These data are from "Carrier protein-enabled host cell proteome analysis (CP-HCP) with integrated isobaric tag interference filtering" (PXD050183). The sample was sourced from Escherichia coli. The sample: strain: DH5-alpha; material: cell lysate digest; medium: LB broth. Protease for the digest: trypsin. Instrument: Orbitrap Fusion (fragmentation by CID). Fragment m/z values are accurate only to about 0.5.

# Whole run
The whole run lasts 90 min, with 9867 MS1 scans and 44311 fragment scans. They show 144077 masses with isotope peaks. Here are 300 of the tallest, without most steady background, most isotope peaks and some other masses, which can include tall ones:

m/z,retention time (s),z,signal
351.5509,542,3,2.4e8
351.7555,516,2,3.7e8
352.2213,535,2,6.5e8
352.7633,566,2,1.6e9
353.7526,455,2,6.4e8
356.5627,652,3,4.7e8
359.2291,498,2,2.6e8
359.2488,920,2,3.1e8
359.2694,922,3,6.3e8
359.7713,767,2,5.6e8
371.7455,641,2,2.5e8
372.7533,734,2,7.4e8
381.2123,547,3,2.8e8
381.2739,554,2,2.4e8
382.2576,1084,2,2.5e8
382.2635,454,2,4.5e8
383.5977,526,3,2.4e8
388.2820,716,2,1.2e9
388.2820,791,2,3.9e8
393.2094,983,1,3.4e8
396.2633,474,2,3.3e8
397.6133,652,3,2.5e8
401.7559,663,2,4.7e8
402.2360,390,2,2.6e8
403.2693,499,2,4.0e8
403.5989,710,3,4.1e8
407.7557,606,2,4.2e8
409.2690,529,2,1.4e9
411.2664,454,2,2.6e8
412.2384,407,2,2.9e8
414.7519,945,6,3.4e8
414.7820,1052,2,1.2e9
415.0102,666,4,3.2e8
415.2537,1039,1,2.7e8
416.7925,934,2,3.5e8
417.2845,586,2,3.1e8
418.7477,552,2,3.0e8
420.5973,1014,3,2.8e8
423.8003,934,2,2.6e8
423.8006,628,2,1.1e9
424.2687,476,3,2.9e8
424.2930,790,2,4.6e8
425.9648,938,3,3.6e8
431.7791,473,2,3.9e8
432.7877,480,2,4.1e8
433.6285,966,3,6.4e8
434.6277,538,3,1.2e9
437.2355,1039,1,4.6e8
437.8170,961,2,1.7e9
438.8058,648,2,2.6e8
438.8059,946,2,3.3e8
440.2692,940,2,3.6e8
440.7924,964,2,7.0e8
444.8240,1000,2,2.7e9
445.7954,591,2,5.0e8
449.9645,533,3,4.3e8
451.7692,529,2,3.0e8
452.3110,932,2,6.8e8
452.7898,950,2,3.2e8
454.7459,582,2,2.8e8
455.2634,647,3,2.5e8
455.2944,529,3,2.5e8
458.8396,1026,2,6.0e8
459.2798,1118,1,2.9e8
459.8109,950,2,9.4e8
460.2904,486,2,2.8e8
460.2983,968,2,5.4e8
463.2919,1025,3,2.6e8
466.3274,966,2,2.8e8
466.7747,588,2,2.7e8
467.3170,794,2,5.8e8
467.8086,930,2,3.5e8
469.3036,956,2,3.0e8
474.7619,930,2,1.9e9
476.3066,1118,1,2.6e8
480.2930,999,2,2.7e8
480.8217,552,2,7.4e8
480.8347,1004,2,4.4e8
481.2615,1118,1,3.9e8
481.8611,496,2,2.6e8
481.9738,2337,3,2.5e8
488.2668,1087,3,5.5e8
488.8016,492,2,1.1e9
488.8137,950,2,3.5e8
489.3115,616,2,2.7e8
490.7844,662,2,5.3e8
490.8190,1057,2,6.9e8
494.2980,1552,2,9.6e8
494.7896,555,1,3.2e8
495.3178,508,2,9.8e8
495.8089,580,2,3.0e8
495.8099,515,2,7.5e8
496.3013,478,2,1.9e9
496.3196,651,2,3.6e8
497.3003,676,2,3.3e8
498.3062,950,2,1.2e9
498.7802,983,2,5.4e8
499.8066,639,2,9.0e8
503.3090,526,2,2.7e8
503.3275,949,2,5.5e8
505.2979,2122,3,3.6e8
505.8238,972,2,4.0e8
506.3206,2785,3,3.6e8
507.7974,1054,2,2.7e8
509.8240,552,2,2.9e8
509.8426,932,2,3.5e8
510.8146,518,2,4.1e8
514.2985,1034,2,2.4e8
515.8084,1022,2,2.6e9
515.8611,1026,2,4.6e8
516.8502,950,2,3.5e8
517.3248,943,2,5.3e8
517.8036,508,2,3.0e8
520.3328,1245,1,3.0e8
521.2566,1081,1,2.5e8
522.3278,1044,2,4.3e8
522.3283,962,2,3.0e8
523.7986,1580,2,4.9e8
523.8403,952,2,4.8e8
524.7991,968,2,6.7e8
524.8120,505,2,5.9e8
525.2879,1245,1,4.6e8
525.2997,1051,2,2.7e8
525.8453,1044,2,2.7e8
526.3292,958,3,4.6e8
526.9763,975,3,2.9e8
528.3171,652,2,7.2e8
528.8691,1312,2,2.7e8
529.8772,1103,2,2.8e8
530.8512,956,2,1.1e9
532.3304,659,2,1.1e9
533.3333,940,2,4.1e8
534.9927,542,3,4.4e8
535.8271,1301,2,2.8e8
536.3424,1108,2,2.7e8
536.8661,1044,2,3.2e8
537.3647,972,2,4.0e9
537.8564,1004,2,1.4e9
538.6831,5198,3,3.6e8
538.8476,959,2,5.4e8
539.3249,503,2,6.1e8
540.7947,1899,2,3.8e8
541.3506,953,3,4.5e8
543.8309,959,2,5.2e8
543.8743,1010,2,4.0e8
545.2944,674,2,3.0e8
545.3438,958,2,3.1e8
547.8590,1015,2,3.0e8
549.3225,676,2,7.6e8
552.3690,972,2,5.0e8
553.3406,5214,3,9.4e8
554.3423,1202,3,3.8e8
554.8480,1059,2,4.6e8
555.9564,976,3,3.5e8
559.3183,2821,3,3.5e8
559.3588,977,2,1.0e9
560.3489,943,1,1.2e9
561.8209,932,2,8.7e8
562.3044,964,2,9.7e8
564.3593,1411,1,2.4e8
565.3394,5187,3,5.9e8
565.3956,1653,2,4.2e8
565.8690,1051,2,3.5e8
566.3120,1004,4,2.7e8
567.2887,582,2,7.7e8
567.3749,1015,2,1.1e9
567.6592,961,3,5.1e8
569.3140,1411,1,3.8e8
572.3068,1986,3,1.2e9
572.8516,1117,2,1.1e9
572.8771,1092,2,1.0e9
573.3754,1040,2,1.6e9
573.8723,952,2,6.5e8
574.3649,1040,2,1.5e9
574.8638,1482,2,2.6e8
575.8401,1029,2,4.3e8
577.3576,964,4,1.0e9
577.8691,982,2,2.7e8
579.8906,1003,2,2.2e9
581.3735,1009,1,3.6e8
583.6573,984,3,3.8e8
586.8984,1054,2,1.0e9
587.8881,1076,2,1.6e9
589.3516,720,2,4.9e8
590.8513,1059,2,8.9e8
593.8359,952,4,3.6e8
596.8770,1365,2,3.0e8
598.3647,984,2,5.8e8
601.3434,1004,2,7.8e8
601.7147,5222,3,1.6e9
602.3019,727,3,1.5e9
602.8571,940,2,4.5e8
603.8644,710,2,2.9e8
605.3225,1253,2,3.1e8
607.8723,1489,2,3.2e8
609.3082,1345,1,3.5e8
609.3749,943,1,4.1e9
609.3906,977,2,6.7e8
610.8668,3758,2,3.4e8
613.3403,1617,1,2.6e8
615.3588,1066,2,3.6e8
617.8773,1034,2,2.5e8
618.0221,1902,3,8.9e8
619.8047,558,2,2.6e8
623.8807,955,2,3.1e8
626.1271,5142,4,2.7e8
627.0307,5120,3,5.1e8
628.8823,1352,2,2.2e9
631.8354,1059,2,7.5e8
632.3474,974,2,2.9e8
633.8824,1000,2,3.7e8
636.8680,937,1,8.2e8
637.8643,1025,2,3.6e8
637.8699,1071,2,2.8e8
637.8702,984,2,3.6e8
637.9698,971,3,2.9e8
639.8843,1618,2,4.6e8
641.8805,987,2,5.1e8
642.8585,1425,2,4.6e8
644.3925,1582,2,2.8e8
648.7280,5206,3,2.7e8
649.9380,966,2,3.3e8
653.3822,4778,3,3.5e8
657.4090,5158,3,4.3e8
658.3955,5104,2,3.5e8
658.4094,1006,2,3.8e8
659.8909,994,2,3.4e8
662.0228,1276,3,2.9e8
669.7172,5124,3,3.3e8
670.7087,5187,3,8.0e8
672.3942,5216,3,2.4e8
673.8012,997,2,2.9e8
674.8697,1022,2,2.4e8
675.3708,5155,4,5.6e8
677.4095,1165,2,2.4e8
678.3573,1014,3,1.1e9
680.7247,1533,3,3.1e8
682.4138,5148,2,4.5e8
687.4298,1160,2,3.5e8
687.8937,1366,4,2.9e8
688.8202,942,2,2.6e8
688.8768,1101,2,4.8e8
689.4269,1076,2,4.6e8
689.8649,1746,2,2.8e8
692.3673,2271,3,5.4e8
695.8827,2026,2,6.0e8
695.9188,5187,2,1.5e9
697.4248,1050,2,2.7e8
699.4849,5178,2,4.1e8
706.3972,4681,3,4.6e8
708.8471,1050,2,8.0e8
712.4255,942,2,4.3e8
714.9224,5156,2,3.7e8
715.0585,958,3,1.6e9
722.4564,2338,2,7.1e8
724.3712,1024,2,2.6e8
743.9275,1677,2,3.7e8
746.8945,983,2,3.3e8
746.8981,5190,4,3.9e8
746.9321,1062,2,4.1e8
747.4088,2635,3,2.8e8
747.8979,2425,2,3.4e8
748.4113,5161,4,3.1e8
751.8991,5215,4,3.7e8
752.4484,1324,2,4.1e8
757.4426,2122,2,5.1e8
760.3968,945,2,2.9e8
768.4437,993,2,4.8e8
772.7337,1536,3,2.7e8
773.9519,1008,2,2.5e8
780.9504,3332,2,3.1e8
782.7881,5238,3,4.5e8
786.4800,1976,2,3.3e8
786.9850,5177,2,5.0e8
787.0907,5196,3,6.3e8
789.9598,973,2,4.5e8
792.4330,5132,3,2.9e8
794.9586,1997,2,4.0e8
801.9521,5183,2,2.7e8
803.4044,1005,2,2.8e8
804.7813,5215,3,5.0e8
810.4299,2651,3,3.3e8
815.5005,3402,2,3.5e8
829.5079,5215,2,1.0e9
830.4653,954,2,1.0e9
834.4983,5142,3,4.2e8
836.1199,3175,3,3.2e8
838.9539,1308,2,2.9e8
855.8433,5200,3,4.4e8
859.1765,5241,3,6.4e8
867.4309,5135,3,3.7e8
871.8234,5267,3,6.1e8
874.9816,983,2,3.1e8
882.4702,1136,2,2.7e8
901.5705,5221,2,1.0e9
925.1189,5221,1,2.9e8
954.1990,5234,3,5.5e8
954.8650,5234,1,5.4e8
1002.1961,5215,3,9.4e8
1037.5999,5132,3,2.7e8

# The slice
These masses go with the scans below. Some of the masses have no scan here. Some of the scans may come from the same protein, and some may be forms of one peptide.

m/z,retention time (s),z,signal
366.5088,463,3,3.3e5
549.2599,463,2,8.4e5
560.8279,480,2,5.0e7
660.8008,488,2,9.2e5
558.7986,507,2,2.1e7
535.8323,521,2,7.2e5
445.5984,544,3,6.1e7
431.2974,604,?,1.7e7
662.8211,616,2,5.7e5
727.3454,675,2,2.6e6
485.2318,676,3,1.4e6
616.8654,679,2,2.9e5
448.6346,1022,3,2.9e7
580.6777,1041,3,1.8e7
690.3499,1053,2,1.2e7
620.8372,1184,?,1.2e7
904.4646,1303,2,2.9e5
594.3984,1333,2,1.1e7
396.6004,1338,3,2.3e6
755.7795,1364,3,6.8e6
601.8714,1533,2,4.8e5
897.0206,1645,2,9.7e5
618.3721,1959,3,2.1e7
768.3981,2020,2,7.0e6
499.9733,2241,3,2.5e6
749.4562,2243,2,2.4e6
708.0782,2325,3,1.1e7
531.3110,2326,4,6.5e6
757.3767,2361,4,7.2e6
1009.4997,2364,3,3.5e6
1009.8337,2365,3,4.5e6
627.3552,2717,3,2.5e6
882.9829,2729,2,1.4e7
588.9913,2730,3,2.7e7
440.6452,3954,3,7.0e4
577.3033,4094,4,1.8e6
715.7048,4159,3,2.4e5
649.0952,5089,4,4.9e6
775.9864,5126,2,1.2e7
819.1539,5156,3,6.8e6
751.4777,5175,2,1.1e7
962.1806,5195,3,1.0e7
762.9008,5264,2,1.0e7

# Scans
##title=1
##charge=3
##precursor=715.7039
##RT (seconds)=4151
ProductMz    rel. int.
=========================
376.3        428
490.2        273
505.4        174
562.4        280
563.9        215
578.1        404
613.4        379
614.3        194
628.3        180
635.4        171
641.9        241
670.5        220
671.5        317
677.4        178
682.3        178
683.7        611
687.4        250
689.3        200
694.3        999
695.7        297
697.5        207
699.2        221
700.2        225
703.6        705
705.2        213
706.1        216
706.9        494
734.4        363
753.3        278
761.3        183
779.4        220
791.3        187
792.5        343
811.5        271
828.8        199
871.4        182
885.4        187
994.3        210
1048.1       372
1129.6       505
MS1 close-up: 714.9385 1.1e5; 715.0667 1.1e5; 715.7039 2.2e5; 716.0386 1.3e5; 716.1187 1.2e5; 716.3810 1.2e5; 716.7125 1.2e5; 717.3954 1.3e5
Candidates: {"[TMT6plex]-LMQQGYGFAGEGDWK[TMT6plex]": "90%"}
Source protein: L-arabinose isomerase (araA, P58538)
Peak identities: 376.3 y_1; 562.4 y_2; 578.1 b_8++; 613.4 b_9++; 641.9 b_10++; 677.4 y_3; 697.5 b_11-H2O++; 734.4 y_4; 792.5 b_13++; 885.4 b_14++

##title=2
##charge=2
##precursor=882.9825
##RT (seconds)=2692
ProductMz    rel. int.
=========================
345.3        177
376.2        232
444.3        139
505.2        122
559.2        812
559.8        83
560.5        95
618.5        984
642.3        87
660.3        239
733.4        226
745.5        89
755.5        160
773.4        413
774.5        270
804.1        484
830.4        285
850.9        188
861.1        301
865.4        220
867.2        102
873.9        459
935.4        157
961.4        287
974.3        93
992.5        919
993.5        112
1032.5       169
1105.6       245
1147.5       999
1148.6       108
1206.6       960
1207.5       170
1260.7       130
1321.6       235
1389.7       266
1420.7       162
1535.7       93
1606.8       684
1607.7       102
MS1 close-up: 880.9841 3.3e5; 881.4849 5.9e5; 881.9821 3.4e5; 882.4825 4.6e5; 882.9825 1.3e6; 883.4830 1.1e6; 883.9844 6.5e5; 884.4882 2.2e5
Candidates: {"[TMT6plex]-DVDTLGMADIEK[TMT6plex]": "99%"}
Source protein: Dihydrolipoyllysine-residue succinyltransferase component of 2-oxoglutarate dehydrogenase complex (sucB, P0AFG7)
Peak identities: 345.3 b_1; 376.2 y_1; 444.3 b_2; 505.2 y_2; 559.2 b_3; 618.5 y_3; 642.3 b_4-H2O; 660.3 b_4; 733.4 y_4; 745.5 a_5; 755.5 b_5-H2O; 773.4 b_5; 774.5 b_5 isotope; 830.4 b_6; 873.9 prec-H2O++; 935.4 y_6; 961.4 b_7; 992.5 y_7; 993.5 y_7 isotope; 1032.5 b_8; 1105.6 y_8; 1147.5 b_9; 1148.6 b_9 isotope; 1206.6 y_9; 1207.5 y_9 isotope; 1260.7 b_10; 1321.6 y_10; 1389.7 b_11; 1420.7 y_11

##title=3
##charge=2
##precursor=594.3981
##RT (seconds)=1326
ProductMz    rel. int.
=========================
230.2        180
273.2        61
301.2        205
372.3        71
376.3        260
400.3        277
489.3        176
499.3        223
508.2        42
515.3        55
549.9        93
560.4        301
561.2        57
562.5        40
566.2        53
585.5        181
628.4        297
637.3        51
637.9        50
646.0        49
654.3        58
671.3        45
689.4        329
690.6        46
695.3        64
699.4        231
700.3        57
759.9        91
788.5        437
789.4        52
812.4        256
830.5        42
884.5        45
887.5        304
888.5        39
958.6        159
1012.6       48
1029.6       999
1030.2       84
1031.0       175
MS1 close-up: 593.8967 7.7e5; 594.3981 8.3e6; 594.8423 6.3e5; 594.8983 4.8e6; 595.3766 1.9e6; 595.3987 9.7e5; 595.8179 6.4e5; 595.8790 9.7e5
Candidates: {"[TMT6plex]-AVVEALK[TMT6plex]": "99%"}
Source protein: Dihydrolipoyllysine-residue succinyltransferase component of 2-oxoglutarate dehydrogenase complex (sucB, P0AFG7)
Peak identities: 273.2 a_1; 301.2 b_1; 372.3 a_2; 376.3 y_1; 400.3 b_2; 489.3 y_2; 499.3 b_3; 560.4 y_3; 561.2 y_3 isotope; 585.5 prec-H2O++; 628.4 b_4; 689.4 y_4; 699.4 b_5; 700.3 b_5 isotope; 788.5 y_5; 789.4 y_5 isotope; 812.4 b_6; 887.5 y_6; 888.5 y_6 isotope

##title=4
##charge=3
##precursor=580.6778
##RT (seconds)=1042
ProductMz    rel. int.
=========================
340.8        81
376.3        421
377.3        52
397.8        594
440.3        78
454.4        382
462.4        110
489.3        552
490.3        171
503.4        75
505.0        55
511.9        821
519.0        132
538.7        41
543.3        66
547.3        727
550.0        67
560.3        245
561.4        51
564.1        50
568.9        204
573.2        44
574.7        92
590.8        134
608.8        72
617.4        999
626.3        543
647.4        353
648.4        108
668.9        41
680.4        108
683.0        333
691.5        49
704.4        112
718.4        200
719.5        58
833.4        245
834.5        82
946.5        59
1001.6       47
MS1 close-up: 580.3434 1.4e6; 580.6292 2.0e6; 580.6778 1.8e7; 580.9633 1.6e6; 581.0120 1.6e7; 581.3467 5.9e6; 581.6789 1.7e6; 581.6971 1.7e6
Candidates: {"[TMT6plex]-LAEHNLDASAIK[TMT6plex]": "99%"}
Source protein: Dihydrolipoyllysine-residue succinyltransferase component of 2-oxoglutarate dehydrogenase complex (sucB, P0AFG7)
Peak identities: 340.8 b_4++; 376.3 y_1; 377.3 y_1 isotope; 397.8 b_5++; 454.4 b_6++; 489.3 y_2; 490.3 y_2 isotope; 511.9 b_7++; 547.3 b_8++; 560.3 y_3; 561.4 y_3 isotope; 574.7 prec-H2O+++; 590.8 b_9++; 617.4 b_10-H2O++; 626.3 b_10++; 647.4 y_4; 648.4 y_4 isotope; 680.4 b_4; 683.0 b_11++; 718.4 y_5; 719.5 y_5 isotope; 833.4 y_6; 834.5 y_6 isotope; 946.5 y_7

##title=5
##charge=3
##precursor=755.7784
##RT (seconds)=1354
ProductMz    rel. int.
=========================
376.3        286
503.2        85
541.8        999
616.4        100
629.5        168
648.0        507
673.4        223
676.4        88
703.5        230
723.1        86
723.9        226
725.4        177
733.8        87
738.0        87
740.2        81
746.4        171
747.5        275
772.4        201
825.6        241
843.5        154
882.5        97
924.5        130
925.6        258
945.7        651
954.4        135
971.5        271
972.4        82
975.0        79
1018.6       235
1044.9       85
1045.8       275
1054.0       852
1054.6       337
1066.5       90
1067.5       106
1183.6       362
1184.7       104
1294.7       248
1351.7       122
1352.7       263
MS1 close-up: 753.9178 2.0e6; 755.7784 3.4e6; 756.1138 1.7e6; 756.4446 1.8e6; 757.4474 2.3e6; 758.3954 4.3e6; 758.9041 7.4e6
Candidates: {"[TMT6plex]-SVSLGVAQPDAYK[TMT6plex]DK[TMT6plex]": "99%"}
Source protein: Uncharacterized protein YggE (yggE, P0ADS7)
Peak identities: 376.3 y_1; 503.2 b_3; 541.8 y_5++; 616.4 b_4; 648.0 y_7++; 673.4 b_5; 747.5 y_9++; 772.4 b_6; 825.6 y_11++; 843.5 b_7; 882.5 y_12++; 925.6 y_13++; 945.7 b_14++; 971.5 b_8; 972.4 b_8 isotope; 975.0 y_14++; 1183.6 b_10; 1184.7 b_10 isotope; 1294.7 y_7

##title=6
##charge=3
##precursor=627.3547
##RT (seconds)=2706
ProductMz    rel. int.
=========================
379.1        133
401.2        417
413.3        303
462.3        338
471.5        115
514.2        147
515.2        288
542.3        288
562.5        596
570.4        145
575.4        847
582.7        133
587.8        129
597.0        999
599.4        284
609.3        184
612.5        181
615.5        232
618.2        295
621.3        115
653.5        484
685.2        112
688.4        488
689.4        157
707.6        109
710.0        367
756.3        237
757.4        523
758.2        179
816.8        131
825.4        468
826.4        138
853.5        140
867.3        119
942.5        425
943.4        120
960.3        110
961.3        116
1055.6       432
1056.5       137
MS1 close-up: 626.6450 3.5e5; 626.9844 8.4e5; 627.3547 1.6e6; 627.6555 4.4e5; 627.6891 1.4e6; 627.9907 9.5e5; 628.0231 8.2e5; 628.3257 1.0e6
Candidates: {"[TMT6plex]-DAVLEAGGLHIIGTER": "99%"}
Source protein: Protein translocase subunit SecA (secA, P10408)
Peak identities: 413.3 y_7++; 462.3 y_4; 515.2 b_3; 562.5 y_11++; 575.4 y_5; 587.8 b_10-H2O++; 597.0 b_10++; 621.3 prec-H2O+++; 653.5 b_11++; 688.4 y_6; 689.4 y_6 isotope; 710.0 b_12++; 757.4 b_5; 758.2 b_5 isotope; 825.4 y_7; 826.4 y_7 isotope; 853.5 b_15++; 942.5 b_8; 943.4 b_8 isotope; 1055.6 b_9; 1056.5 b_9 isotope

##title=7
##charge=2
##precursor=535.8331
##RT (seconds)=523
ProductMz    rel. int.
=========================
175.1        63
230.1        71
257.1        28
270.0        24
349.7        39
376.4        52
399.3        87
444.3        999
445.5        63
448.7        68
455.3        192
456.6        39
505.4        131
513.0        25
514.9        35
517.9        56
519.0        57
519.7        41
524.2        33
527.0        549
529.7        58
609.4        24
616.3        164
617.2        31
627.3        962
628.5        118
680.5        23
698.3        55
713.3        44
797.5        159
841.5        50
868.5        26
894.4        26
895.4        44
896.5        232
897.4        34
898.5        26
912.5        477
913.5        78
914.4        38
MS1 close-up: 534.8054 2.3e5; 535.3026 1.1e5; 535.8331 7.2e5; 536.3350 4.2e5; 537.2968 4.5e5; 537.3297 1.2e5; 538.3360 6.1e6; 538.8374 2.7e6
Candidates: {"K[TMT6plex]PGDAVVR": "85%"}
Source protein: Dihydrolipoyllysine-residue succinyltransferase component of 2-oxoglutarate dehydrogenase complex (sucB, P0AFG7)
Peak identities: 175.1 y_1; 257.1 y_2-NH3; 399.3 b_6++; 444.3 y_4; 455.3 b_2; 527.0 prec-H2O++; 609.4 b_4-H2O; 616.3 y_6; 617.2 y_6 isotope; 627.3 b_4; 628.5 b_4 isotope; 680.5 b_5-H2O; 698.3 b_5; 713.3 y_7; 797.5 b_6; 868.5 a_7; 896.5 b_7; 897.4 b_7 isotope

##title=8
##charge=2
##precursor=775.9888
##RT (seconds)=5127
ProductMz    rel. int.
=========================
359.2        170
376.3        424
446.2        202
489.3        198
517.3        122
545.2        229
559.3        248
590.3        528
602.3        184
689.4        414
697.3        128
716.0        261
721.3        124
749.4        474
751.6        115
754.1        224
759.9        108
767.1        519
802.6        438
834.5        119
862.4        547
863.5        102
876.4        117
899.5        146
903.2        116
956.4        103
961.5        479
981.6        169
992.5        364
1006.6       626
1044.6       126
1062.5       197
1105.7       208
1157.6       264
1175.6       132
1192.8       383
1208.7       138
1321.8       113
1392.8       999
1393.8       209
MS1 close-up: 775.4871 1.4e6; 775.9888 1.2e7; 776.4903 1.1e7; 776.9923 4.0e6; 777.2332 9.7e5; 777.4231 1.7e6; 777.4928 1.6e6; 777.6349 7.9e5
Candidates: {"[TMT6plex]-ESVGFLVTIK[TMT6plex]": "99%"}
Source protein: Dihydrolipoyllysine-residue succinyltransferase component of 2-oxoglutarate dehydrogenase complex (sucB, P0AFG7)
Peak identities: 359.2 b_1; 376.3 y_1; 446.2 b_2; 489.3 y_2; 517.3 a_3; 545.2 b_3; 590.3 y_3; 602.3 b_4; 689.4 y_4; 721.3 a_5; 749.4 b_5; 767.1 prec-H2O++; 802.6 y_5; 834.5 a_6; 862.4 b_6; 863.5 b_6 isotope; 961.5 b_7; 1006.6 y_7; 1044.6 b_8-H2O; 1062.5 b_8; 1105.7 y_8; 1157.6 b_9-H2O; 1175.6 b_9; 1192.8 y_9

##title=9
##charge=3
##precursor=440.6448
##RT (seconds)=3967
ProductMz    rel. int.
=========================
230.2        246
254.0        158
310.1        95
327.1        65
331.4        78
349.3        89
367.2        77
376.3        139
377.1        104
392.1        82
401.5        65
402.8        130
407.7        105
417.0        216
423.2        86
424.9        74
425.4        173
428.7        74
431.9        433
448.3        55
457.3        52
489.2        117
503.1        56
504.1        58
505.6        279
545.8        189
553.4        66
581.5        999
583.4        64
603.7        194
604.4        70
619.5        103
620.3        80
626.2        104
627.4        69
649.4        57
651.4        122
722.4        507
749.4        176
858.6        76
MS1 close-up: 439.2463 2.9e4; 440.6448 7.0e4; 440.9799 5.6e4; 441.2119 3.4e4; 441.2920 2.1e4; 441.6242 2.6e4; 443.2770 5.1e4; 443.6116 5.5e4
Candidates: not identified

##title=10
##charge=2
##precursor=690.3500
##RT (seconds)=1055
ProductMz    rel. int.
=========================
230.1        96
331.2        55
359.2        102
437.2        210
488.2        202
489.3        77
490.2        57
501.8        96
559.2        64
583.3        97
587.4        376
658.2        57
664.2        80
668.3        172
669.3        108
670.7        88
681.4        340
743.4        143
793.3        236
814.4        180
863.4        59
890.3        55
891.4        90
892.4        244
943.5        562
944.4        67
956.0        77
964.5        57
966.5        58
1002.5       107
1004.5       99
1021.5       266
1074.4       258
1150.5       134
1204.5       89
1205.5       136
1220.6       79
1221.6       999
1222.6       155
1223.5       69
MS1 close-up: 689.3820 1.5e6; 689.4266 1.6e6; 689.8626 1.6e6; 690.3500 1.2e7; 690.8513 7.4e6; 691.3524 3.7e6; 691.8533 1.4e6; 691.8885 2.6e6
Candidates: {"[TMT6plex]-EEVVGAEMMR": "99%"}
Source protein: Protein translocase subunit SecA (secA, P10408)
Peak identities: 331.2 a_1; 359.2 b_1; 437.2 y_3; 488.2 b_2; 489.3 b_2 isotope; 559.2 a_3; 587.4 b_3; 658.2 a_4; 668.3 b_4-H2O; 681.4 prec-H2O++; 743.4 b_5; 793.3 y_7; 814.4 b_6; 892.4 y_8; 943.5 b_7; 944.4 b_7 isotope; 1004.5 y_9-NH3; 1021.5 y_9; 1074.4 b_8; 1205.5 b_9

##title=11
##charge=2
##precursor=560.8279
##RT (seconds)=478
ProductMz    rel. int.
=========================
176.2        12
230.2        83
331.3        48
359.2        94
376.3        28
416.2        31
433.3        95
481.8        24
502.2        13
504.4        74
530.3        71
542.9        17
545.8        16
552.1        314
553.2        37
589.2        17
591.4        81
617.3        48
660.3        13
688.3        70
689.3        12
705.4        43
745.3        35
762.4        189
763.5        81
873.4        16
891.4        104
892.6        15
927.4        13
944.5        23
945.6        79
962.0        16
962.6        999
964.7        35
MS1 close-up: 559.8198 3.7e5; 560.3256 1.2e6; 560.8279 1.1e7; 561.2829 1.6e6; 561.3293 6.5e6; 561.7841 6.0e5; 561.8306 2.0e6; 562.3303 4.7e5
Candidates: {"[TMT6plex]-EGNSAGK[TMT6plex]": "99%"}
Source protein: Dihydrolipoyllysine-residue succinyltransferase component of 2-oxoglutarate dehydrogenase complex (sucB, P0AFG7)
Peak identities: 331.3 a_1; 359.2 b_1; 376.3 y_1; 433.3 y_2; 504.4 y_3; 530.3 b_3; 552.1 prec-H2O++; 591.4 y_4; 617.3 b_4; 688.3 b_5; 689.3 b_5 isotope; 705.4 y_5; 745.3 b_6; 762.4 y_6; 763.5 y_6 isotope

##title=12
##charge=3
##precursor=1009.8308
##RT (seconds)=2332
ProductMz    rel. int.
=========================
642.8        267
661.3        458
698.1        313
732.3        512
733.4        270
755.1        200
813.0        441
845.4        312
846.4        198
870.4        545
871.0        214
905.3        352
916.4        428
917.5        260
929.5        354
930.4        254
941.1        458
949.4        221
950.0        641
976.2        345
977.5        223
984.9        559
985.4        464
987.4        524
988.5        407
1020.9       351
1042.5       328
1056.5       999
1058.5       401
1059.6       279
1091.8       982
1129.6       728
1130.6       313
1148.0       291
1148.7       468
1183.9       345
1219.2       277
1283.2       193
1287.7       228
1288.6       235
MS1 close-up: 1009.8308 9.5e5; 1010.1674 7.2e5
Candidates: {"[TMT6plex]-LAQMQ[Deamidated]QLSHQDDDSAAAAALAAQTGER": "10%", "[TMT6plex]-LAQMQQ[Deamidated]LSHQDDDSAAAAALAAQTGER": "10%", "[TMT6plex]-LAQ[Deamidated]MQQLSHQDDDSAAAAALAAQTGER": "10%", "[TMT6plex]-LAQMQQLSHQDDDSAAAAALAAQ[Deamidated]TGER": "5%"}
Source protein: Protein translocase subunit SecA (secA, P10408), if the peptide is right
Peak identities for the first candidate: 661.3 y_6; 732.3 y_7; 733.4 y_7 isotope; 845.4 y_8; 846.4 y_8 isotope; 871.0 b_13++; 916.4 y_9; 917.5 y_9 isotope; 949.4 y_19++; 985.4 b_16++; 987.4 y_10; 988.5 y_10 isotope; 1020.9 b_17++; 1056.5 b_18++; 1058.5 y_11; 1059.6 y_11 isotope; 1129.6 y_12; 1148.7 b_20++; 1183.9 b_21++; 1287.7 y_14

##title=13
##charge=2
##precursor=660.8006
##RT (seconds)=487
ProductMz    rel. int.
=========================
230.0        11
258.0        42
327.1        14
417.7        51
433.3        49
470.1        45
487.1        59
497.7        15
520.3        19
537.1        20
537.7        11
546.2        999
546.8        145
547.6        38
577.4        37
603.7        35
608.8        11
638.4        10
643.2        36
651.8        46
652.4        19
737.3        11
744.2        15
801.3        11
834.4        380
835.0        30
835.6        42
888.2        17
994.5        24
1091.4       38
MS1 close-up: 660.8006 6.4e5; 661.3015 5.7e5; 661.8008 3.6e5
Candidates: {"NDPC[Carbamidomethyl]PC[Carbamidomethyl]GSGK[TMT6plex]": "99%"}
Source protein: Protein translocase subunit SecA (secA, P10408) (or a close relative)
Peak identities: 230.0 b_2; 327.1 b_3; 417.7 y_6++; 433.3 y_2; 470.1 b_4-NH3; 487.1 b_4; 520.3 y_3; 546.2 y_8++; 577.4 y_4; 603.7 y_9++; 651.8 prec-H2O++; 744.2 b_6; 801.3 b_7; 834.4 y_6; 994.5 y_7; 1091.4 y_8

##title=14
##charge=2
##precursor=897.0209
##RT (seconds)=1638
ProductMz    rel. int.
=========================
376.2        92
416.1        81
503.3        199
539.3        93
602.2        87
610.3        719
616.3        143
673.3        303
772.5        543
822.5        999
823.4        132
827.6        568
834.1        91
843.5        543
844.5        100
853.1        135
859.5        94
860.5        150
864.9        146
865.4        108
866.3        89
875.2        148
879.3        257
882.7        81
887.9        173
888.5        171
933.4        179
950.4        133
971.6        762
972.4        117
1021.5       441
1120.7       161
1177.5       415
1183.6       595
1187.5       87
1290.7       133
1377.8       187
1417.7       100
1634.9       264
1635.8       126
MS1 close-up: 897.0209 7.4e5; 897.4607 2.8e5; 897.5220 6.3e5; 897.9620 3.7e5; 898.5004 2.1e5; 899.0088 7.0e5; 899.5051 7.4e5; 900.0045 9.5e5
Compared with scan 5, the neutral mass is about 472.29 Da lighter. Recurring here: scan 5's b_3, b_4, b_5, b_6, b_7, b_8, b_10 and y_1. Shifted by that mass: that scan's y_7 to 822.5 (y_5 here).
Candidates: {"[TMT6plex]-SVSLGVAQPDAYK[TMT6plex]": "99%"}
Source protein: Uncharacterized protein YggE (yggE, P0ADS7)
Peak identities: 376.2 y_1; 416.1 b_2; 503.3 b_3; 539.3 y_2; 610.3 y_3; 616.3 b_4; 673.3 b_5; 772.5 b_6; 822.5 y_5; 823.4 y_5 isotope; 843.5 b_7; 844.5 b_7 isotope; 887.9 prec-H2O++; 933.4 y_6-NH3; 950.4 y_6; 971.6 b_8; 1021.5 y_7; 1120.7 y_8; 1177.5 y_9; 1183.6 b_10; 1290.7 y_10; 1377.8 y_11; 1417.7 b_12

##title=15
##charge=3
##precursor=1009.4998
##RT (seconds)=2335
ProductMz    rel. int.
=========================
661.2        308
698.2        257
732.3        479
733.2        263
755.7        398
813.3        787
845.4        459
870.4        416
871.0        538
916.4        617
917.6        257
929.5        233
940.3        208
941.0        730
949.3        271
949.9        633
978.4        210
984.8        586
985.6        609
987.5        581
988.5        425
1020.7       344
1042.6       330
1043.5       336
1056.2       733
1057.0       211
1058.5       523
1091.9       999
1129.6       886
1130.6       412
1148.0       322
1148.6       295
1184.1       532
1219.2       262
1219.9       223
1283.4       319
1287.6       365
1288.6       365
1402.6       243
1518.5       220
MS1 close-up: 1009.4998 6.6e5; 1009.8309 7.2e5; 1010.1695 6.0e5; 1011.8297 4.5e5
Candidates: {"[TMT6plex]-LAQMQQLSHQDDDSAAAAALAAQTGER": "99%"}
Source protein: Protein translocase subunit SecA (secA, P10408)
Peak identities: 661.2 y_6; 698.2 b_10++; 732.3 y_7; 733.2 y_7 isotope; 755.7 b_11++; 845.4 y_8; 870.4 b_13++; 916.4 y_9; 917.6 y_9 isotope; 929.5 b_6; 940.3 b_15-H2O++ or y_19-H2O++; 949.3 y_19++ or b_15++; 984.8 b_16++; 987.5 y_10; 988.5 y_10 isotope; 1020.7 b_17++; 1042.6 b_7; 1056.2 b_18++; 1058.5 y_11; 1091.9 b_19++; 1129.6 y_12 or b_8; 1148.0 b_20++; 1184.1 b_21++; 1219.2 b_22++; 1283.4 b_23++; 1287.6 y_14; 1288.6 y_14 isotope; 1402.6 y_15

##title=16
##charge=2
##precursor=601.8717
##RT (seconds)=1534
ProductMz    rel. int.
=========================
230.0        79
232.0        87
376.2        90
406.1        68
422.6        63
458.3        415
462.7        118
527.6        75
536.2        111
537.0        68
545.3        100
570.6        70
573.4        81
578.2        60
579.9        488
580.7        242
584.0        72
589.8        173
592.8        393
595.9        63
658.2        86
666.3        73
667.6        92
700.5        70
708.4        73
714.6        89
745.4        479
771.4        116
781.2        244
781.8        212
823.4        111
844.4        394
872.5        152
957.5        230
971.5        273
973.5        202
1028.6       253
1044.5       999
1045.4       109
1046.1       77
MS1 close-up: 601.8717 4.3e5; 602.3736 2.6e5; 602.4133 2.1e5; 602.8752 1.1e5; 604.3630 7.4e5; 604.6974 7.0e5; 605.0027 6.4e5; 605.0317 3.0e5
Candidates: {"[TMT6plex]-TTLAEVIAR": "99%"}
Source protein: Replication-associated recombination protein A (rarA, P0AAZ6)
Peak identities: 458.3 y_4; 545.3 b_3; 592.8 prec-H2O++; 658.2 y_6; 745.4 b_5; 771.4 y_7; 844.4 b_6; 872.5 y_8; 957.5 b_7; 1028.6 b_8

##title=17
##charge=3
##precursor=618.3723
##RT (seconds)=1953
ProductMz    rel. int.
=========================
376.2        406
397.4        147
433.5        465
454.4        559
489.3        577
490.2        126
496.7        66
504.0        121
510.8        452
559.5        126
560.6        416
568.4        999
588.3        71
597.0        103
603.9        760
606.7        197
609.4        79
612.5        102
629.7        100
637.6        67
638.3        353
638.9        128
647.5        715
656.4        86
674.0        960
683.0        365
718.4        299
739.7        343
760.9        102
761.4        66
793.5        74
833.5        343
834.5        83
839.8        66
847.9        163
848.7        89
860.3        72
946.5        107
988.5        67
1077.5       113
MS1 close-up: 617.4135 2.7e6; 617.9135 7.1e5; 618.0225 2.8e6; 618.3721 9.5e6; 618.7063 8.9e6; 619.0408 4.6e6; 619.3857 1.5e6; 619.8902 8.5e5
Compared with scan 4, the neutral mass is about 113.08 Da heavier. The peaks in common include that scan's y_1, y_2, y_3, y_5, y_6 and y_7. Shifted by that mass, divided by the ion's charge: that scan's b_4 to 793.5 (b_5 here), b_4++ to 397.4 (b_5++ here), b_5++ to 454.4 (b_6++ here), b_6++ to 510.8 (b_7++ here), b_7++ to 568.4 (b_8++ here).
Candidates: {"[TMT6plex]-LLAEHNLDASAIK[TMT6plex]": "99%"}
Source protein: Dihydrolipoyllysine-residue succinyltransferase component of 2-oxoglutarate dehydrogenase complex (sucB, P0AFG7)
Peak identities: 376.2 y_1; 397.4 b_5++; 454.4 b_6++; 489.3 y_2; 490.2 y_2 isotope; 510.8 b_7++; 559.5 b_8-H2O++; 560.6 y_3; 568.4 b_8++; 603.9 b_9++; 612.5 prec-H2O+++; 647.5 b_10++ or y_4; 656.4 b_4; 674.0 b_11-H2O++; 683.0 b_11++; 718.4 y_5; 739.7 b_12++; 793.5 b_5; 833.5 y_6; 834.5 y_6 isotope; 946.5 y_7

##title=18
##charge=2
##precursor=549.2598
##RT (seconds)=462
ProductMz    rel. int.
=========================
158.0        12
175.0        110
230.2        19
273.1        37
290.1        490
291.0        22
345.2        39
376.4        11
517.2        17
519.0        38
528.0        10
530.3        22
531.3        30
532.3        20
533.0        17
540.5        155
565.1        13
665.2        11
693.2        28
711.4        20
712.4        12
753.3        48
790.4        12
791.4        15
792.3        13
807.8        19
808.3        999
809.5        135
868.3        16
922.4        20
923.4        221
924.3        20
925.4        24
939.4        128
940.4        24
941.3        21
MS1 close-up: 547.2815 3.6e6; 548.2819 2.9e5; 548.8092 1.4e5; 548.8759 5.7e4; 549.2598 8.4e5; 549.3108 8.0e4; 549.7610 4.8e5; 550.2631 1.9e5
Candidates: {"[TMT6plex]-DANYDDR": "85%"}
Source protein: L-arabinose isomerase (araA, P58538)
Peak identities: 175.0 y_1; 273.1 y_2-NH3; 290.1 y_2; 345.2 b_1; 530.3 b_3; 540.5 prec-H2O++; 693.2 b_4; 753.3 y_6; 808.3 b_5; 923.4 b_6; 924.3 b_6 isotope

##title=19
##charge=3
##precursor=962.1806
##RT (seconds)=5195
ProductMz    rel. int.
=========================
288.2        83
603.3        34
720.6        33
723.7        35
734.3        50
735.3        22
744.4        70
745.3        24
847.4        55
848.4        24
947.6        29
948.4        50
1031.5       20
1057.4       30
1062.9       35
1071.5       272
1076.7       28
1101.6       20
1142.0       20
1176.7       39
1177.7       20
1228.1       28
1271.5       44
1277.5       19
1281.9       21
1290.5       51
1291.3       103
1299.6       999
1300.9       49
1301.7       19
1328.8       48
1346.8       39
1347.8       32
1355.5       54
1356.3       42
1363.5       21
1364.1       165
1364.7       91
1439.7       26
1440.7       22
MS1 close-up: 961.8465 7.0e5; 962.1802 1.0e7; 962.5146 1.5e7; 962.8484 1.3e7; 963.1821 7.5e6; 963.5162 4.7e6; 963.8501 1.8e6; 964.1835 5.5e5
Candidates: {"[TMT6plex]-NSTAMLTTFNEVNMK[TMT6plex]PIMDLR": "99%"}
Source protein: Dihydrolipoyllysine-residue succinyltransferase component of 2-oxoglutarate dehydrogenase complex (sucB, P0AFG7)
Peak identities: 288.2 y_2; 603.3 b_4; 723.7 y_10++; 734.3 b_5; 735.3 b_5 isotope; 744.4 y_6; 745.3 y_6 isotope; 847.4 b_6; 848.4 b_6 isotope; 948.4 b_7; 1031.5 b_8-H2O; 1071.5 b_15++; 1101.6 y_7; 1228.1 y_19++; 1299.6 b_19++; 1328.8 y_9-H2O; 1346.8 y_9; 1347.8 y_9 isotope; 1439.7 b_11; 1440.7 b_11 isotope

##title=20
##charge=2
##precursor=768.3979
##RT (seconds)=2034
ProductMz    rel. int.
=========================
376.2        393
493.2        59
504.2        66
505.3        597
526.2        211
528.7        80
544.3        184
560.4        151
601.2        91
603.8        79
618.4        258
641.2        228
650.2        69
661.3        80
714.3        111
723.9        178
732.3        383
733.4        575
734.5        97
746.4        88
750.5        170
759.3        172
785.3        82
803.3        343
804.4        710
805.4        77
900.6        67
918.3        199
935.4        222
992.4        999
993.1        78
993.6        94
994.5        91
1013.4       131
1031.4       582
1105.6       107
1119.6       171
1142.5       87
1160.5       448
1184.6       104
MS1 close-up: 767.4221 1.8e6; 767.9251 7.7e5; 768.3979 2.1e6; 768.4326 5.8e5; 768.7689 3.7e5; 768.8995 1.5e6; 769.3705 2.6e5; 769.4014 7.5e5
Relative to scan 2, the neutral mass is about 229.17 Da lighter. Recurring here: that scan's y_1, y_2, y_3, y_4, y_6, y_7 and y_8. Moved by the same mass: scan 2's b_5 to 544.3, b_6 to 601.2, b_7 to 732.3, b_8 to 803.3, b_9 to 918.3.
Candidates: {"DVDTLGMADIEK[TMT6plex]": "99%"}
Source protein: Dihydrolipoyllysine-residue succinyltransferase component of 2-oxoglutarate dehydrogenase complex (sucB, P0AFG7)
Peak identities: 376.2 y_1; 505.3 y_2; 526.2 b_5-H2O; 544.3 b_5; 601.2 b_6; 603.8 y_9++; 618.4 y_3; 661.3 y_10++; 714.3 b_7-H2O; 732.3 b_7; 733.4 y_4; 734.5 y_4 isotope; 759.3 prec-H2O++; 785.3 b_8-H2O; 803.3 b_8; 804.4 y_5; 805.4 y_5 isotope; 918.3 b_9; 935.4 y_6; 992.4 y_7; 1013.4 b_10-H2O; 1031.4 b_10; 1105.6 y_8; 1142.5 b_11-H2O; 1160.5 b_11

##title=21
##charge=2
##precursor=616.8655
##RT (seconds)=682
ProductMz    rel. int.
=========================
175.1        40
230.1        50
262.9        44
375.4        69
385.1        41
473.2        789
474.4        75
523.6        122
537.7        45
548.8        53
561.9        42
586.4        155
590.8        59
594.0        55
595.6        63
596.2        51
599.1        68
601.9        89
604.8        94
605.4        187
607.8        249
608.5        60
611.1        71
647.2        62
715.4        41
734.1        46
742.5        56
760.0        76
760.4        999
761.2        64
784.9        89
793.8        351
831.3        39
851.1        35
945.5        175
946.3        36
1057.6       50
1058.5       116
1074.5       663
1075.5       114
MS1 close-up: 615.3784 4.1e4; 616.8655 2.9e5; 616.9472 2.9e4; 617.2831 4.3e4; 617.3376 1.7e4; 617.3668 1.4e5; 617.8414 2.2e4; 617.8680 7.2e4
Candidates: {"K[TMT6plex]DISSANLR": "65%"}
Source protein: Uncharacterized protein YggE (yggE, P0ADS7), if the peptide is right
Peak identities: 175.1 y_1; 385.1 y_3-NH3; 473.2 y_4 or b_2; 586.4 b_3; 607.8 prec-H2O++; 647.2 y_6; 760.4 y_7; 761.2 y_7 isotope; 831.3 b_6; 945.5 b_7; 1058.5 b_8

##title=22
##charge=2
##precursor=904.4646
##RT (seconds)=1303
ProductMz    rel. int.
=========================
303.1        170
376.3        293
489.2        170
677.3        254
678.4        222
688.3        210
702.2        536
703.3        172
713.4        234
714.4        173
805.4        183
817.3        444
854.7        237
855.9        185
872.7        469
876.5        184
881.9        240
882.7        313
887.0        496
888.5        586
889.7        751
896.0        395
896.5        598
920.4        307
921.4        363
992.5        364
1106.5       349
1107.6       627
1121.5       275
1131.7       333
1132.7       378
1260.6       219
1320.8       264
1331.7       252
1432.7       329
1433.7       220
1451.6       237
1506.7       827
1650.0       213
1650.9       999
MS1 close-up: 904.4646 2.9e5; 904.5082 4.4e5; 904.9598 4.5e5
Candidates: {"[TMT6plex]-QLLEYDDVANDQR": "90%"}
Source protein: Protein translocase subunit SecA (secA, P10408)
Peak identities: 303.1 y_2; 702.2 y_6; 703.3 y_6 isotope; 713.4 b_4; 817.3 y_7; 876.5 b_5; 1106.5 b_7

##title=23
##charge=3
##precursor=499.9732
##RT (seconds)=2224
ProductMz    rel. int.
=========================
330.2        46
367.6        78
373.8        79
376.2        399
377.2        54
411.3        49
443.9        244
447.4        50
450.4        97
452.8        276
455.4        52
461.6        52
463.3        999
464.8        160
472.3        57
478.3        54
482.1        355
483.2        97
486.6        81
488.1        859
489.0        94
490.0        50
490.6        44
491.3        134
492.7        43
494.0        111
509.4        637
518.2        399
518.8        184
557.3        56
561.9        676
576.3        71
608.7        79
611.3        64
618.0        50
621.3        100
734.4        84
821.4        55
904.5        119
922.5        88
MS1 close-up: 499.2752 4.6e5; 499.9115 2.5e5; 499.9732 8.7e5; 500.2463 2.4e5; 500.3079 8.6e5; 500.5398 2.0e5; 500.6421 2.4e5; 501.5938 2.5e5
Candidates: {"[TMT6plex]-YEVISTLSK[TMT6plex]": "99%"}
Source protein: Protein translocase subunit SecA (secA, P10408)
Peak identities: 330.2 y_4-H2O++; 367.6 b_4++; 373.8 y_5-H2O++; 376.2 y_1; 377.2 y_1 isotope; 411.3 b_5++; 452.8 b_6-H2O++; 463.3 y_2; 494.0 prec-H2O+++; 509.4 b_7-H2O++; 518.2 b_7++; 561.9 b_8++; 576.3 y_3; 621.3 b_3; 734.4 b_4; 821.4 b_5; 904.5 b_6-H2O; 922.5 b_6

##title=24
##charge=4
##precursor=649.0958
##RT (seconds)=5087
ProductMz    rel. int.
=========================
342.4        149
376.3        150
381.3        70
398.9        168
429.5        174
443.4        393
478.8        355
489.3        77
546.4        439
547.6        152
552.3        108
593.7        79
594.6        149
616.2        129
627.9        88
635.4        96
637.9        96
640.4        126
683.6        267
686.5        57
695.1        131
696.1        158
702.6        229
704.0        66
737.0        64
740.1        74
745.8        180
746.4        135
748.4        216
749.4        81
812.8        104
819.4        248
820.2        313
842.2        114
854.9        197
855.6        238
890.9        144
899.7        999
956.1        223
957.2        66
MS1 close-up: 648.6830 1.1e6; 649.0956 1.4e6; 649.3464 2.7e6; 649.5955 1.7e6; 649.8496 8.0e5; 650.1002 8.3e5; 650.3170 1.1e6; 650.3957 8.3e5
Candidates: {"[TMT6plex]-EQGGFHAFTTTFEDLHGLK[TMT6plex]": "99%"}
Source protein: L-arabinose isomerase (araA, P58538)
Peak identities: 342.4 y_4++; 376.3 y_1; 398.9 y_5++; 443.4 b_6++; 478.8 b_7++; 489.3 y_2; 546.4 y_3; 552.3 b_8++; 593.7 b_9-H2O++; 616.2 y_14+++; 683.6 y_4 or b_16+++; 686.5 y_10-H2O++; 704.0 b_11++; 737.0 y_11-H2O++; 745.8 y_11++ or y_18+++; 748.4 b_5; 749.4 b_5 isotope; 819.4 y_12++; 842.2 b_13++; 854.9 y_13++; 899.7 b_14++; 956.1 b_15++

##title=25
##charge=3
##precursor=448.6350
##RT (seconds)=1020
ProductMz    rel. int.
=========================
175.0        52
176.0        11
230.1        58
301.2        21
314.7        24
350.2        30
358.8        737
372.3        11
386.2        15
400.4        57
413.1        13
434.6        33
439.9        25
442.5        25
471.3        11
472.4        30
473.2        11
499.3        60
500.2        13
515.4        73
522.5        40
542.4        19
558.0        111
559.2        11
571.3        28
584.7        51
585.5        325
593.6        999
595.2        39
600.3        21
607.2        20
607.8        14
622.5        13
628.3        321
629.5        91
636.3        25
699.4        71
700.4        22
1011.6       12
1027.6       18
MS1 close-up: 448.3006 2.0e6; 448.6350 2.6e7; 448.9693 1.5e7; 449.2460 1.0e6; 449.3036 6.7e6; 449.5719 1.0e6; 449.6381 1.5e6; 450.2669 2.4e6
Against scan 3, the neutral mass is about 156.10 Da heavier. Shared peaks include that scan's b_1, b_3, b_4 and b_5.
Candidates: {"[TMT6plex]-AVVEALK[TMT6plex]R": "99%"}
Source protein: Dihydrolipoyllysine-residue succinyltransferase component of 2-oxoglutarate dehydrogenase complex (sucB, P0AFG7)
Peak identities: 175.0 y_1; 301.2 b_1; 314.7 b_4++; 358.8 y_4++; 499.3 b_3; 500.2 b_3 isotope; 522.5 y_7++; 585.5 b_7++; 628.3 b_4; 629.5 b_4 isotope; 699.4 b_5; 700.4 b_5 isotope

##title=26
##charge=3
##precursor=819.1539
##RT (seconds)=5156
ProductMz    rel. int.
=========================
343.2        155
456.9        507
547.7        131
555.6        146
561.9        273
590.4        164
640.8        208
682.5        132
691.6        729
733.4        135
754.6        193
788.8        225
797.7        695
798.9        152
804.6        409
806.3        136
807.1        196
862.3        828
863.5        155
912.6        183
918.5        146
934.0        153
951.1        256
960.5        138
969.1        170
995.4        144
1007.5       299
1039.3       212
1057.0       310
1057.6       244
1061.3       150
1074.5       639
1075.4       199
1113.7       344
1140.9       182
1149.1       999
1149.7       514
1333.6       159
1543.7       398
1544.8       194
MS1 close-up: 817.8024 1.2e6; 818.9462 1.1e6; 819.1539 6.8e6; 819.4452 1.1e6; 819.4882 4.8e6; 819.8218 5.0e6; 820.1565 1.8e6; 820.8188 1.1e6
Candidates: {"[TMT6plex]-LVLK[TMT6plex]PLGTTPDEITAIC[Carbamidomethyl]R": "99%"}
Source protein: L-arabinose isomerase (araA, P58538)
Peak identities: 343.2 b_1; 456.9 b_4++; 555.6 b_3; 561.9 b_6++; 590.4 b_7++; 640.8 b_8++; 682.5 b_9-H2O++; 691.6 b_9++; 733.4 y_6; 788.8 b_11-H2O++ or b_11-NH3++; 797.7 b_11++; 862.3 y_7; 863.5 y_7 isotope; 912.6 b_4; 918.5 b_13++; 951.1 y_15++; 969.1 b_14++; 1007.5 y_16++; 1057.0 y_17++; 1061.3 b_16++; 1074.5 y_9; 1075.4 y_9 isotope; 1333.6 y_12; 1543.7 y_14; 1544.8 y_14 isotope

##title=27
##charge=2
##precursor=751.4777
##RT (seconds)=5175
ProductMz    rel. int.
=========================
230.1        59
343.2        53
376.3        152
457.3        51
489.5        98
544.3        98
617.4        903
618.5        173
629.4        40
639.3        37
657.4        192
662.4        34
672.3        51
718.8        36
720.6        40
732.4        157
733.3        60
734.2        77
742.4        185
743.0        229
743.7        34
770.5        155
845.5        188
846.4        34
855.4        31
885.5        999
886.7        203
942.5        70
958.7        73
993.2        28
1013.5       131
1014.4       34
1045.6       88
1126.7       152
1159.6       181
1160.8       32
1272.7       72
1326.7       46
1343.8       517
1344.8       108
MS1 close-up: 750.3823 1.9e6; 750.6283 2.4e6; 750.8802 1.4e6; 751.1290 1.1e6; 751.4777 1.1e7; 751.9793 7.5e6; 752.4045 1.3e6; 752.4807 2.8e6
Candidates: {"[TMT6plex]-LNSLLDGALK[TMT6plex]": "99%"}
Source protein: Uncharacterized protein YggE (yggE, P0ADS7)
Peak identities: 343.2 b_1; 376.3 y_1; 457.3 b_2; 489.5 y_2; 544.3 b_3; 617.4 y_4; 618.5 y_4 isotope; 629.4 a_4; 639.3 b_4-H2O; 657.4 b_4; 732.4 y_5; 733.3 y_5 isotope; 742.4 prec-H2O++; 770.5 b_5; 845.5 y_6; 846.4 y_6 isotope; 885.5 b_6; 886.7 b_6 isotope; 942.5 b_7; 958.7 y_7; 1013.5 b_8; 1014.4 b_8 isotope; 1045.6 y_8; 1126.7 b_9; 1159.6 y_9; 1160.8 y_9 isotope

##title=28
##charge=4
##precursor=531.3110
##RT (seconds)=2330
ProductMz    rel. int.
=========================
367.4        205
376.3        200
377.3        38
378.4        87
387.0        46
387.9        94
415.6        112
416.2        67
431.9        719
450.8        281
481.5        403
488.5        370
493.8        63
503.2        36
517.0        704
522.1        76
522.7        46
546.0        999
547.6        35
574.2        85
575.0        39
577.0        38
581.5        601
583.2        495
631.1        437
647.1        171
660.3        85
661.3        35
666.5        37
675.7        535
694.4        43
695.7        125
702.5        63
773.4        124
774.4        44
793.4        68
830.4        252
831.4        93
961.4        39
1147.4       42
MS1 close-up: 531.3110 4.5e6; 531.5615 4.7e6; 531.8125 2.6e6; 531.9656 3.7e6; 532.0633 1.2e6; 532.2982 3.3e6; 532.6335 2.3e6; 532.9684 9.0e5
Relative to scan 2, the neutral mass is about 357.26 Da heavier. Shared peaks include scan 2's b_4, b_5, b_6, b_7, b_9 and y_1.
Candidates: {"[TMT6plex]-DVDTLGMADIEK[TMT6plex]K[TMT6plex]": "99%"}
Source protein: Dihydrolipoyllysine-residue succinyltransferase component of 2-oxoglutarate dehydrogenase complex (sucB, P0AFG7)
Peak identities: 367.4 y_2++; 376.3 y_1; 377.3 y_1 isotope; 415.6 b_6++; 431.9 y_7+++ or y_3++; 450.8 y_8+++; 481.5 b_7++; 488.5 y_9+++ or y_4++; 517.0 b_8++; 522.1 y_10+++; 546.0 y_5++; 574.2 b_9++; 581.5 y_6++; 631.1 b_10++; 647.1 y_7++; 660.3 b_4; 661.3 b_4 isotope; 666.5 y_8-H2O++; 675.7 y_8++; 695.7 b_11++; 773.4 b_5; 774.4 b_5 isotope; 830.4 b_6; 831.4 b_6 isotope; 961.4 b_7; 1147.4 b_9

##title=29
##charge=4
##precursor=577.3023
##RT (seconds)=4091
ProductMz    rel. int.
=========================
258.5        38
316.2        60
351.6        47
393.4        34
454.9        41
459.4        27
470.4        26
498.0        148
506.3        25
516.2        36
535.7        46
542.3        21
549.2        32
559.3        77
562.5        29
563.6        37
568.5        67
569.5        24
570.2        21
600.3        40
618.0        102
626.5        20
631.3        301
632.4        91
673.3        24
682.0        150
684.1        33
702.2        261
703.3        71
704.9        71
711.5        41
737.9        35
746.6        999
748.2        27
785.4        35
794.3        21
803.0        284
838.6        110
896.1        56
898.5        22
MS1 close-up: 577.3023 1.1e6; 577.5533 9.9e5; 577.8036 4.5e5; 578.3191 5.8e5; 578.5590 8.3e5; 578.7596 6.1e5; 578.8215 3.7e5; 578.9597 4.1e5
Candidates: {"[TMT6plex]-AAIDNAIHQAQELAN[Deamidated]GFHR": "99%"}
Source protein: Uncharacterized protein YggE (yggE, P0ADS7)
Peak identities: 459.4 y_3; 516.2 y_4; 600.3 b_4; 618.0 b_10++; 631.3 y_5; 632.4 y_5 isotope; 682.0 b_11++; 702.2 y_6; 703.3 y_6 isotope; 704.9 y_12++; 746.6 b_12++; 785.4 b_6; 803.0 b_13++; 838.6 b_14++; 896.1 b_15++; 898.5 b_7

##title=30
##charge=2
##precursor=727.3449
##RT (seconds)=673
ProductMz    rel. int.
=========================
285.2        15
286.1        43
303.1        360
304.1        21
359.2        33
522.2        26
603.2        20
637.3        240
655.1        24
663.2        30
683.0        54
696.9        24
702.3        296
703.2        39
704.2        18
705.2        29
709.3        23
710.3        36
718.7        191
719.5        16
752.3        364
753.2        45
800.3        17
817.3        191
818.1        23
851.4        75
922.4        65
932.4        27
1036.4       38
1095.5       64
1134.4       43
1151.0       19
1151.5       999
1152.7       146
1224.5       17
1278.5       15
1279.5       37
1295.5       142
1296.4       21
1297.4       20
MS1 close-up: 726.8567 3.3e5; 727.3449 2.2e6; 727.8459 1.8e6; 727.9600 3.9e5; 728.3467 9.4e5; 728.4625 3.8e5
Relative to scan 22, this peptide measures about 354.24 Da lighter. Shared peaks include that scan's y_2, y_6 and y_7. Moved by the same mass: that scan's b_4 to 359.2 (b_1 here), b_5 to 522.2 (b_2 here), b_7 to 752.3 (b_4 here).
Candidates: {"[TMT6plex]-EYDDVANDQR": "99%"}
Source protein: Protein translocase subunit SecA (secA, P10408)
Peak identities: 286.1 y_2-NH3; 303.1 y_2; 359.2 b_1; 522.2 b_2; 603.2 y_5; 637.3 b_3; 702.3 y_6; 703.2 y_6 isotope; 718.7 prec-H2O++; 752.3 b_4; 753.2 b_4 isotope; 817.3 y_7; 851.4 b_5; 922.4 b_6; 932.4 y_8; 1036.4 b_7; 1095.5 y_9; 1134.4 b_8-NH3; 1151.5 b_8; 1152.7 b_8 isotope; 1279.5 b_9

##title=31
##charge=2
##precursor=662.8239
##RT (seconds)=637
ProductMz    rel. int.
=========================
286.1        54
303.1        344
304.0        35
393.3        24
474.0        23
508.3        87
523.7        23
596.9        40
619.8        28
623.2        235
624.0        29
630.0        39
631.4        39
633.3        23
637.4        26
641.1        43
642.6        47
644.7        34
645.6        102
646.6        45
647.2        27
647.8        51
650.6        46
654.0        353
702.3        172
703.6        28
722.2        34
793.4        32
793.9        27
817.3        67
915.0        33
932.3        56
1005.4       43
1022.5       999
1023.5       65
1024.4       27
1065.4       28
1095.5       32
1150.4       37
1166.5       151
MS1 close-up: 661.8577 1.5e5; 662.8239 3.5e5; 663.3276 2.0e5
Against scan 30, the neutral mass is about 129.04 Da lighter. Shared peaks include that scan's y_2, y_6, y_7 and y_8. Moved by the same mass: scan 30's b_2 to 393.3 (b_1 here), b_3 to 508.3 (b_2 here), b_4 to 623.2 (b_3 here), b_5 to 722.2 (b_4 here), b_6 to 793.4 (b_5 here).
Candidates: {"[TMT6plex]-YDDVANDQR": "99%"}
Source protein: Protein translocase subunit SecA (secA, P10408)
Peak identities: 286.1 y_2-NH3; 303.1 y_2; 393.3 b_1; 508.3 b_2; 623.2 b_3; 624.0 b_3 isotope; 654.0 prec-H2O++; 702.3 y_6; 722.2 b_4; 793.4 b_5; 817.3 y_7; 932.3 y_8; 1005.4 b_7-NH3; 1022.5 b_7; 1023.5 b_7 isotope; 1150.4 b_8

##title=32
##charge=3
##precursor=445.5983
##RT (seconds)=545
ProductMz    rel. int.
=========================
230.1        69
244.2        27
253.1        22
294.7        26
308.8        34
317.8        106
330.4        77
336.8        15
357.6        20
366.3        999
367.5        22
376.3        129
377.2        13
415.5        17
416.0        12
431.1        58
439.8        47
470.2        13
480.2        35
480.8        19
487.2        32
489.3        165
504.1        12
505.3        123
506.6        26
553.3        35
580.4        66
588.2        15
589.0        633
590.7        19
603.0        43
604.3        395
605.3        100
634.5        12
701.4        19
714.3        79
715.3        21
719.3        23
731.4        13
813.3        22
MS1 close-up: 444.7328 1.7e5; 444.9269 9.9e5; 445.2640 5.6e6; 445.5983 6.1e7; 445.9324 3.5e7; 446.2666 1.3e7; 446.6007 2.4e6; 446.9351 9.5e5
Candidates: {"[TMT6plex]-TREDVEK[TMT6plex]": "98%"}
Source protein: Dihydrolipoyllysine-residue succinyltransferase component of 2-oxoglutarate dehydrogenase complex (sucB, P0AFG7)
Peak identities: 253.1 y_2++; 308.8 b_3++; 366.3 b_4++; 376.3 y_1; 377.2 y_1 isotope; 480.2 b_6++; 505.3 y_2; 604.3 y_3; 605.3 y_3 isotope; 714.3 b_4-NH3; 715.3 b_4-NH3 isotope; 719.3 y_4; 813.3 b_5-NH3

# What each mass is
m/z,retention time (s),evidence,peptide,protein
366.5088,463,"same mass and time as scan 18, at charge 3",[TMT6plex]-DANYDDR,araA
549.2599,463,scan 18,[TMT6plex]-DANYDDR,araA
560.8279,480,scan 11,[TMT6plex]-EGNSAGK[TMT6plex],sucB
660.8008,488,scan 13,NDPC[Carbamidomethyl]PC[Carbamidomethyl]GSGK[TMT6plex],secA (or a close relative)
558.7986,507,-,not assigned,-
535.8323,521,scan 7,K[TMT6plex]PGDAVVR,sucB
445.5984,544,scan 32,[TMT6plex]-TREDVEK[TMT6plex],sucB
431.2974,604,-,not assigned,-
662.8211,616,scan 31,[TMT6plex]-YDDVANDQR,secA
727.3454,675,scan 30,[TMT6plex]-EYDDVANDQR,secA
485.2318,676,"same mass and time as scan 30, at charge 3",[TMT6plex]-EYDDVANDQR,secA
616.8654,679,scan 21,K[TMT6plex]DISSANLR (uncertain),"yggE, if the peptide is right"
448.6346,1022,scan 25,[TMT6plex]-AVVEALK[TMT6plex]R,sucB
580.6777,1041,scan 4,[TMT6plex]-LAEHNLDASAIK[TMT6plex],sucB
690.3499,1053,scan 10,[TMT6plex]-EEVVGAEMMR,secA
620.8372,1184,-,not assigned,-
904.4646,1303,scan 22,[TMT6plex]-QLLEYDDVANDQR,secA
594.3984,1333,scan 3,[TMT6plex]-AVVEALK[TMT6plex],sucB
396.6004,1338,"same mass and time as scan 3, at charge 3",[TMT6plex]-AVVEALK[TMT6plex],sucB
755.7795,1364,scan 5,[TMT6plex]-SVSLGVAQPDAYK[TMT6plex]DK[TMT6plex],yggE
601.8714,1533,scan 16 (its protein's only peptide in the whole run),[TMT6plex]-TTLAEVIAR,rarA (rests on one peptide)
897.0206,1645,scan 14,[TMT6plex]-SVSLGVAQPDAYK[TMT6plex],yggE
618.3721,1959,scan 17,[TMT6plex]-LLAEHNLDASAIK[TMT6plex],sucB
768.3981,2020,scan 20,DVDTLGMADIEK[TMT6plex],sucB
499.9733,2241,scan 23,[TMT6plex]-YEVISTLSK[TMT6plex],secA
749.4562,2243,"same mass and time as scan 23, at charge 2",[TMT6plex]-YEVISTLSK[TMT6plex],secA
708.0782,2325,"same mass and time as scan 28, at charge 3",[TMT6plex]-DVDTLGMADIEK[TMT6plex]K[TMT6plex],sucB
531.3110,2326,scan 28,[TMT6plex]-DVDTLGMADIEK[TMT6plex]K[TMT6plex],sucB
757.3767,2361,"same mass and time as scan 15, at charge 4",[TMT6plex]-LAQMQQLSHQDDDSAAAAALAAQTGER,secA
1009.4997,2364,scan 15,[TMT6plex]-LAQMQQLSHQDDDSAAAAALAAQTGER,secA
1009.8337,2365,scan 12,[TMT6plex]-LAQMQ[Deamidated]QLSHQDDDSAAAAALAAQTGER (only a guess),"secA, if the peptide is right"
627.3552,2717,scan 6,[TMT6plex]-DAVLEAGGLHIIGTER,secA
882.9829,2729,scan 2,[TMT6plex]-DVDTLGMADIEK[TMT6plex],sucB
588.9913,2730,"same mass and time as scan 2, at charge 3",[TMT6plex]-DVDTLGMADIEK[TMT6plex],sucB
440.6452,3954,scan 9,not assigned,-
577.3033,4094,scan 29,[TMT6plex]-AAIDNAIHQAQELAN[Deamidated]GFHR,yggE
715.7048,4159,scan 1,[TMT6plex]-LMQQGYGFAGEGDWK[TMT6plex],araA
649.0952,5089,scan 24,[TMT6plex]-EQGGFHAFTTTFEDLHGLK[TMT6plex],araA
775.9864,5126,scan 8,[TMT6plex]-ESVGFLVTIK[TMT6plex],sucB
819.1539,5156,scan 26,[TMT6plex]-LVLK[TMT6plex]PLGTTPDEITAIC[Carbamidomethyl]R,araA
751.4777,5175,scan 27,[TMT6plex]-LNSLLDGALK[TMT6plex],yggE
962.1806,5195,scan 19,[TMT6plex]-NSTAMLTTFNEVNMK[TMT6plex]PIMDLR,sucB
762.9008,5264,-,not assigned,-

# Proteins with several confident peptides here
- Scans 1, 18, 24 and 26: 4 peptides of L-arabinose isomerase (araA, P58538). These scans cover residues 48-72, 268-286 and 296-310 of its 500 residues.
- Scans 2, 3, 4, 7, 8, 11, 17, 19, 20, 25, 28 and 32: 11 peptides of Dihydrolipoyllysine-residue succinyltransferase component of 2-oxoglutarate dehydrogenase complex (sucB, P0AFG7). These scans cover residues 26-33, 79-85, 121-133, 142-148, 197-217, 241-248, 286-298 and 383-392 of its 405 residues.
- Scans 5, 14, 27 and 29: 4 peptides of Uncharacterized protein YggE (yggE, P0ADS7). These scans cover residues 125-134, 142-156 and 160-178 of its 246 residues. Scan 21 may belong here too.
- Scans 6, 10, 13, 15, 22, 23, 30 and 31: 8 peptides of Protein translocase subunit SecA (secA, P10408). These scans cover residues 546-561, 644-656, 751-760, 820-828, 851-877 and 882-891 of its 901 residues. 1 of the peptides could also come from a close relative. Scan 12 may belong here too.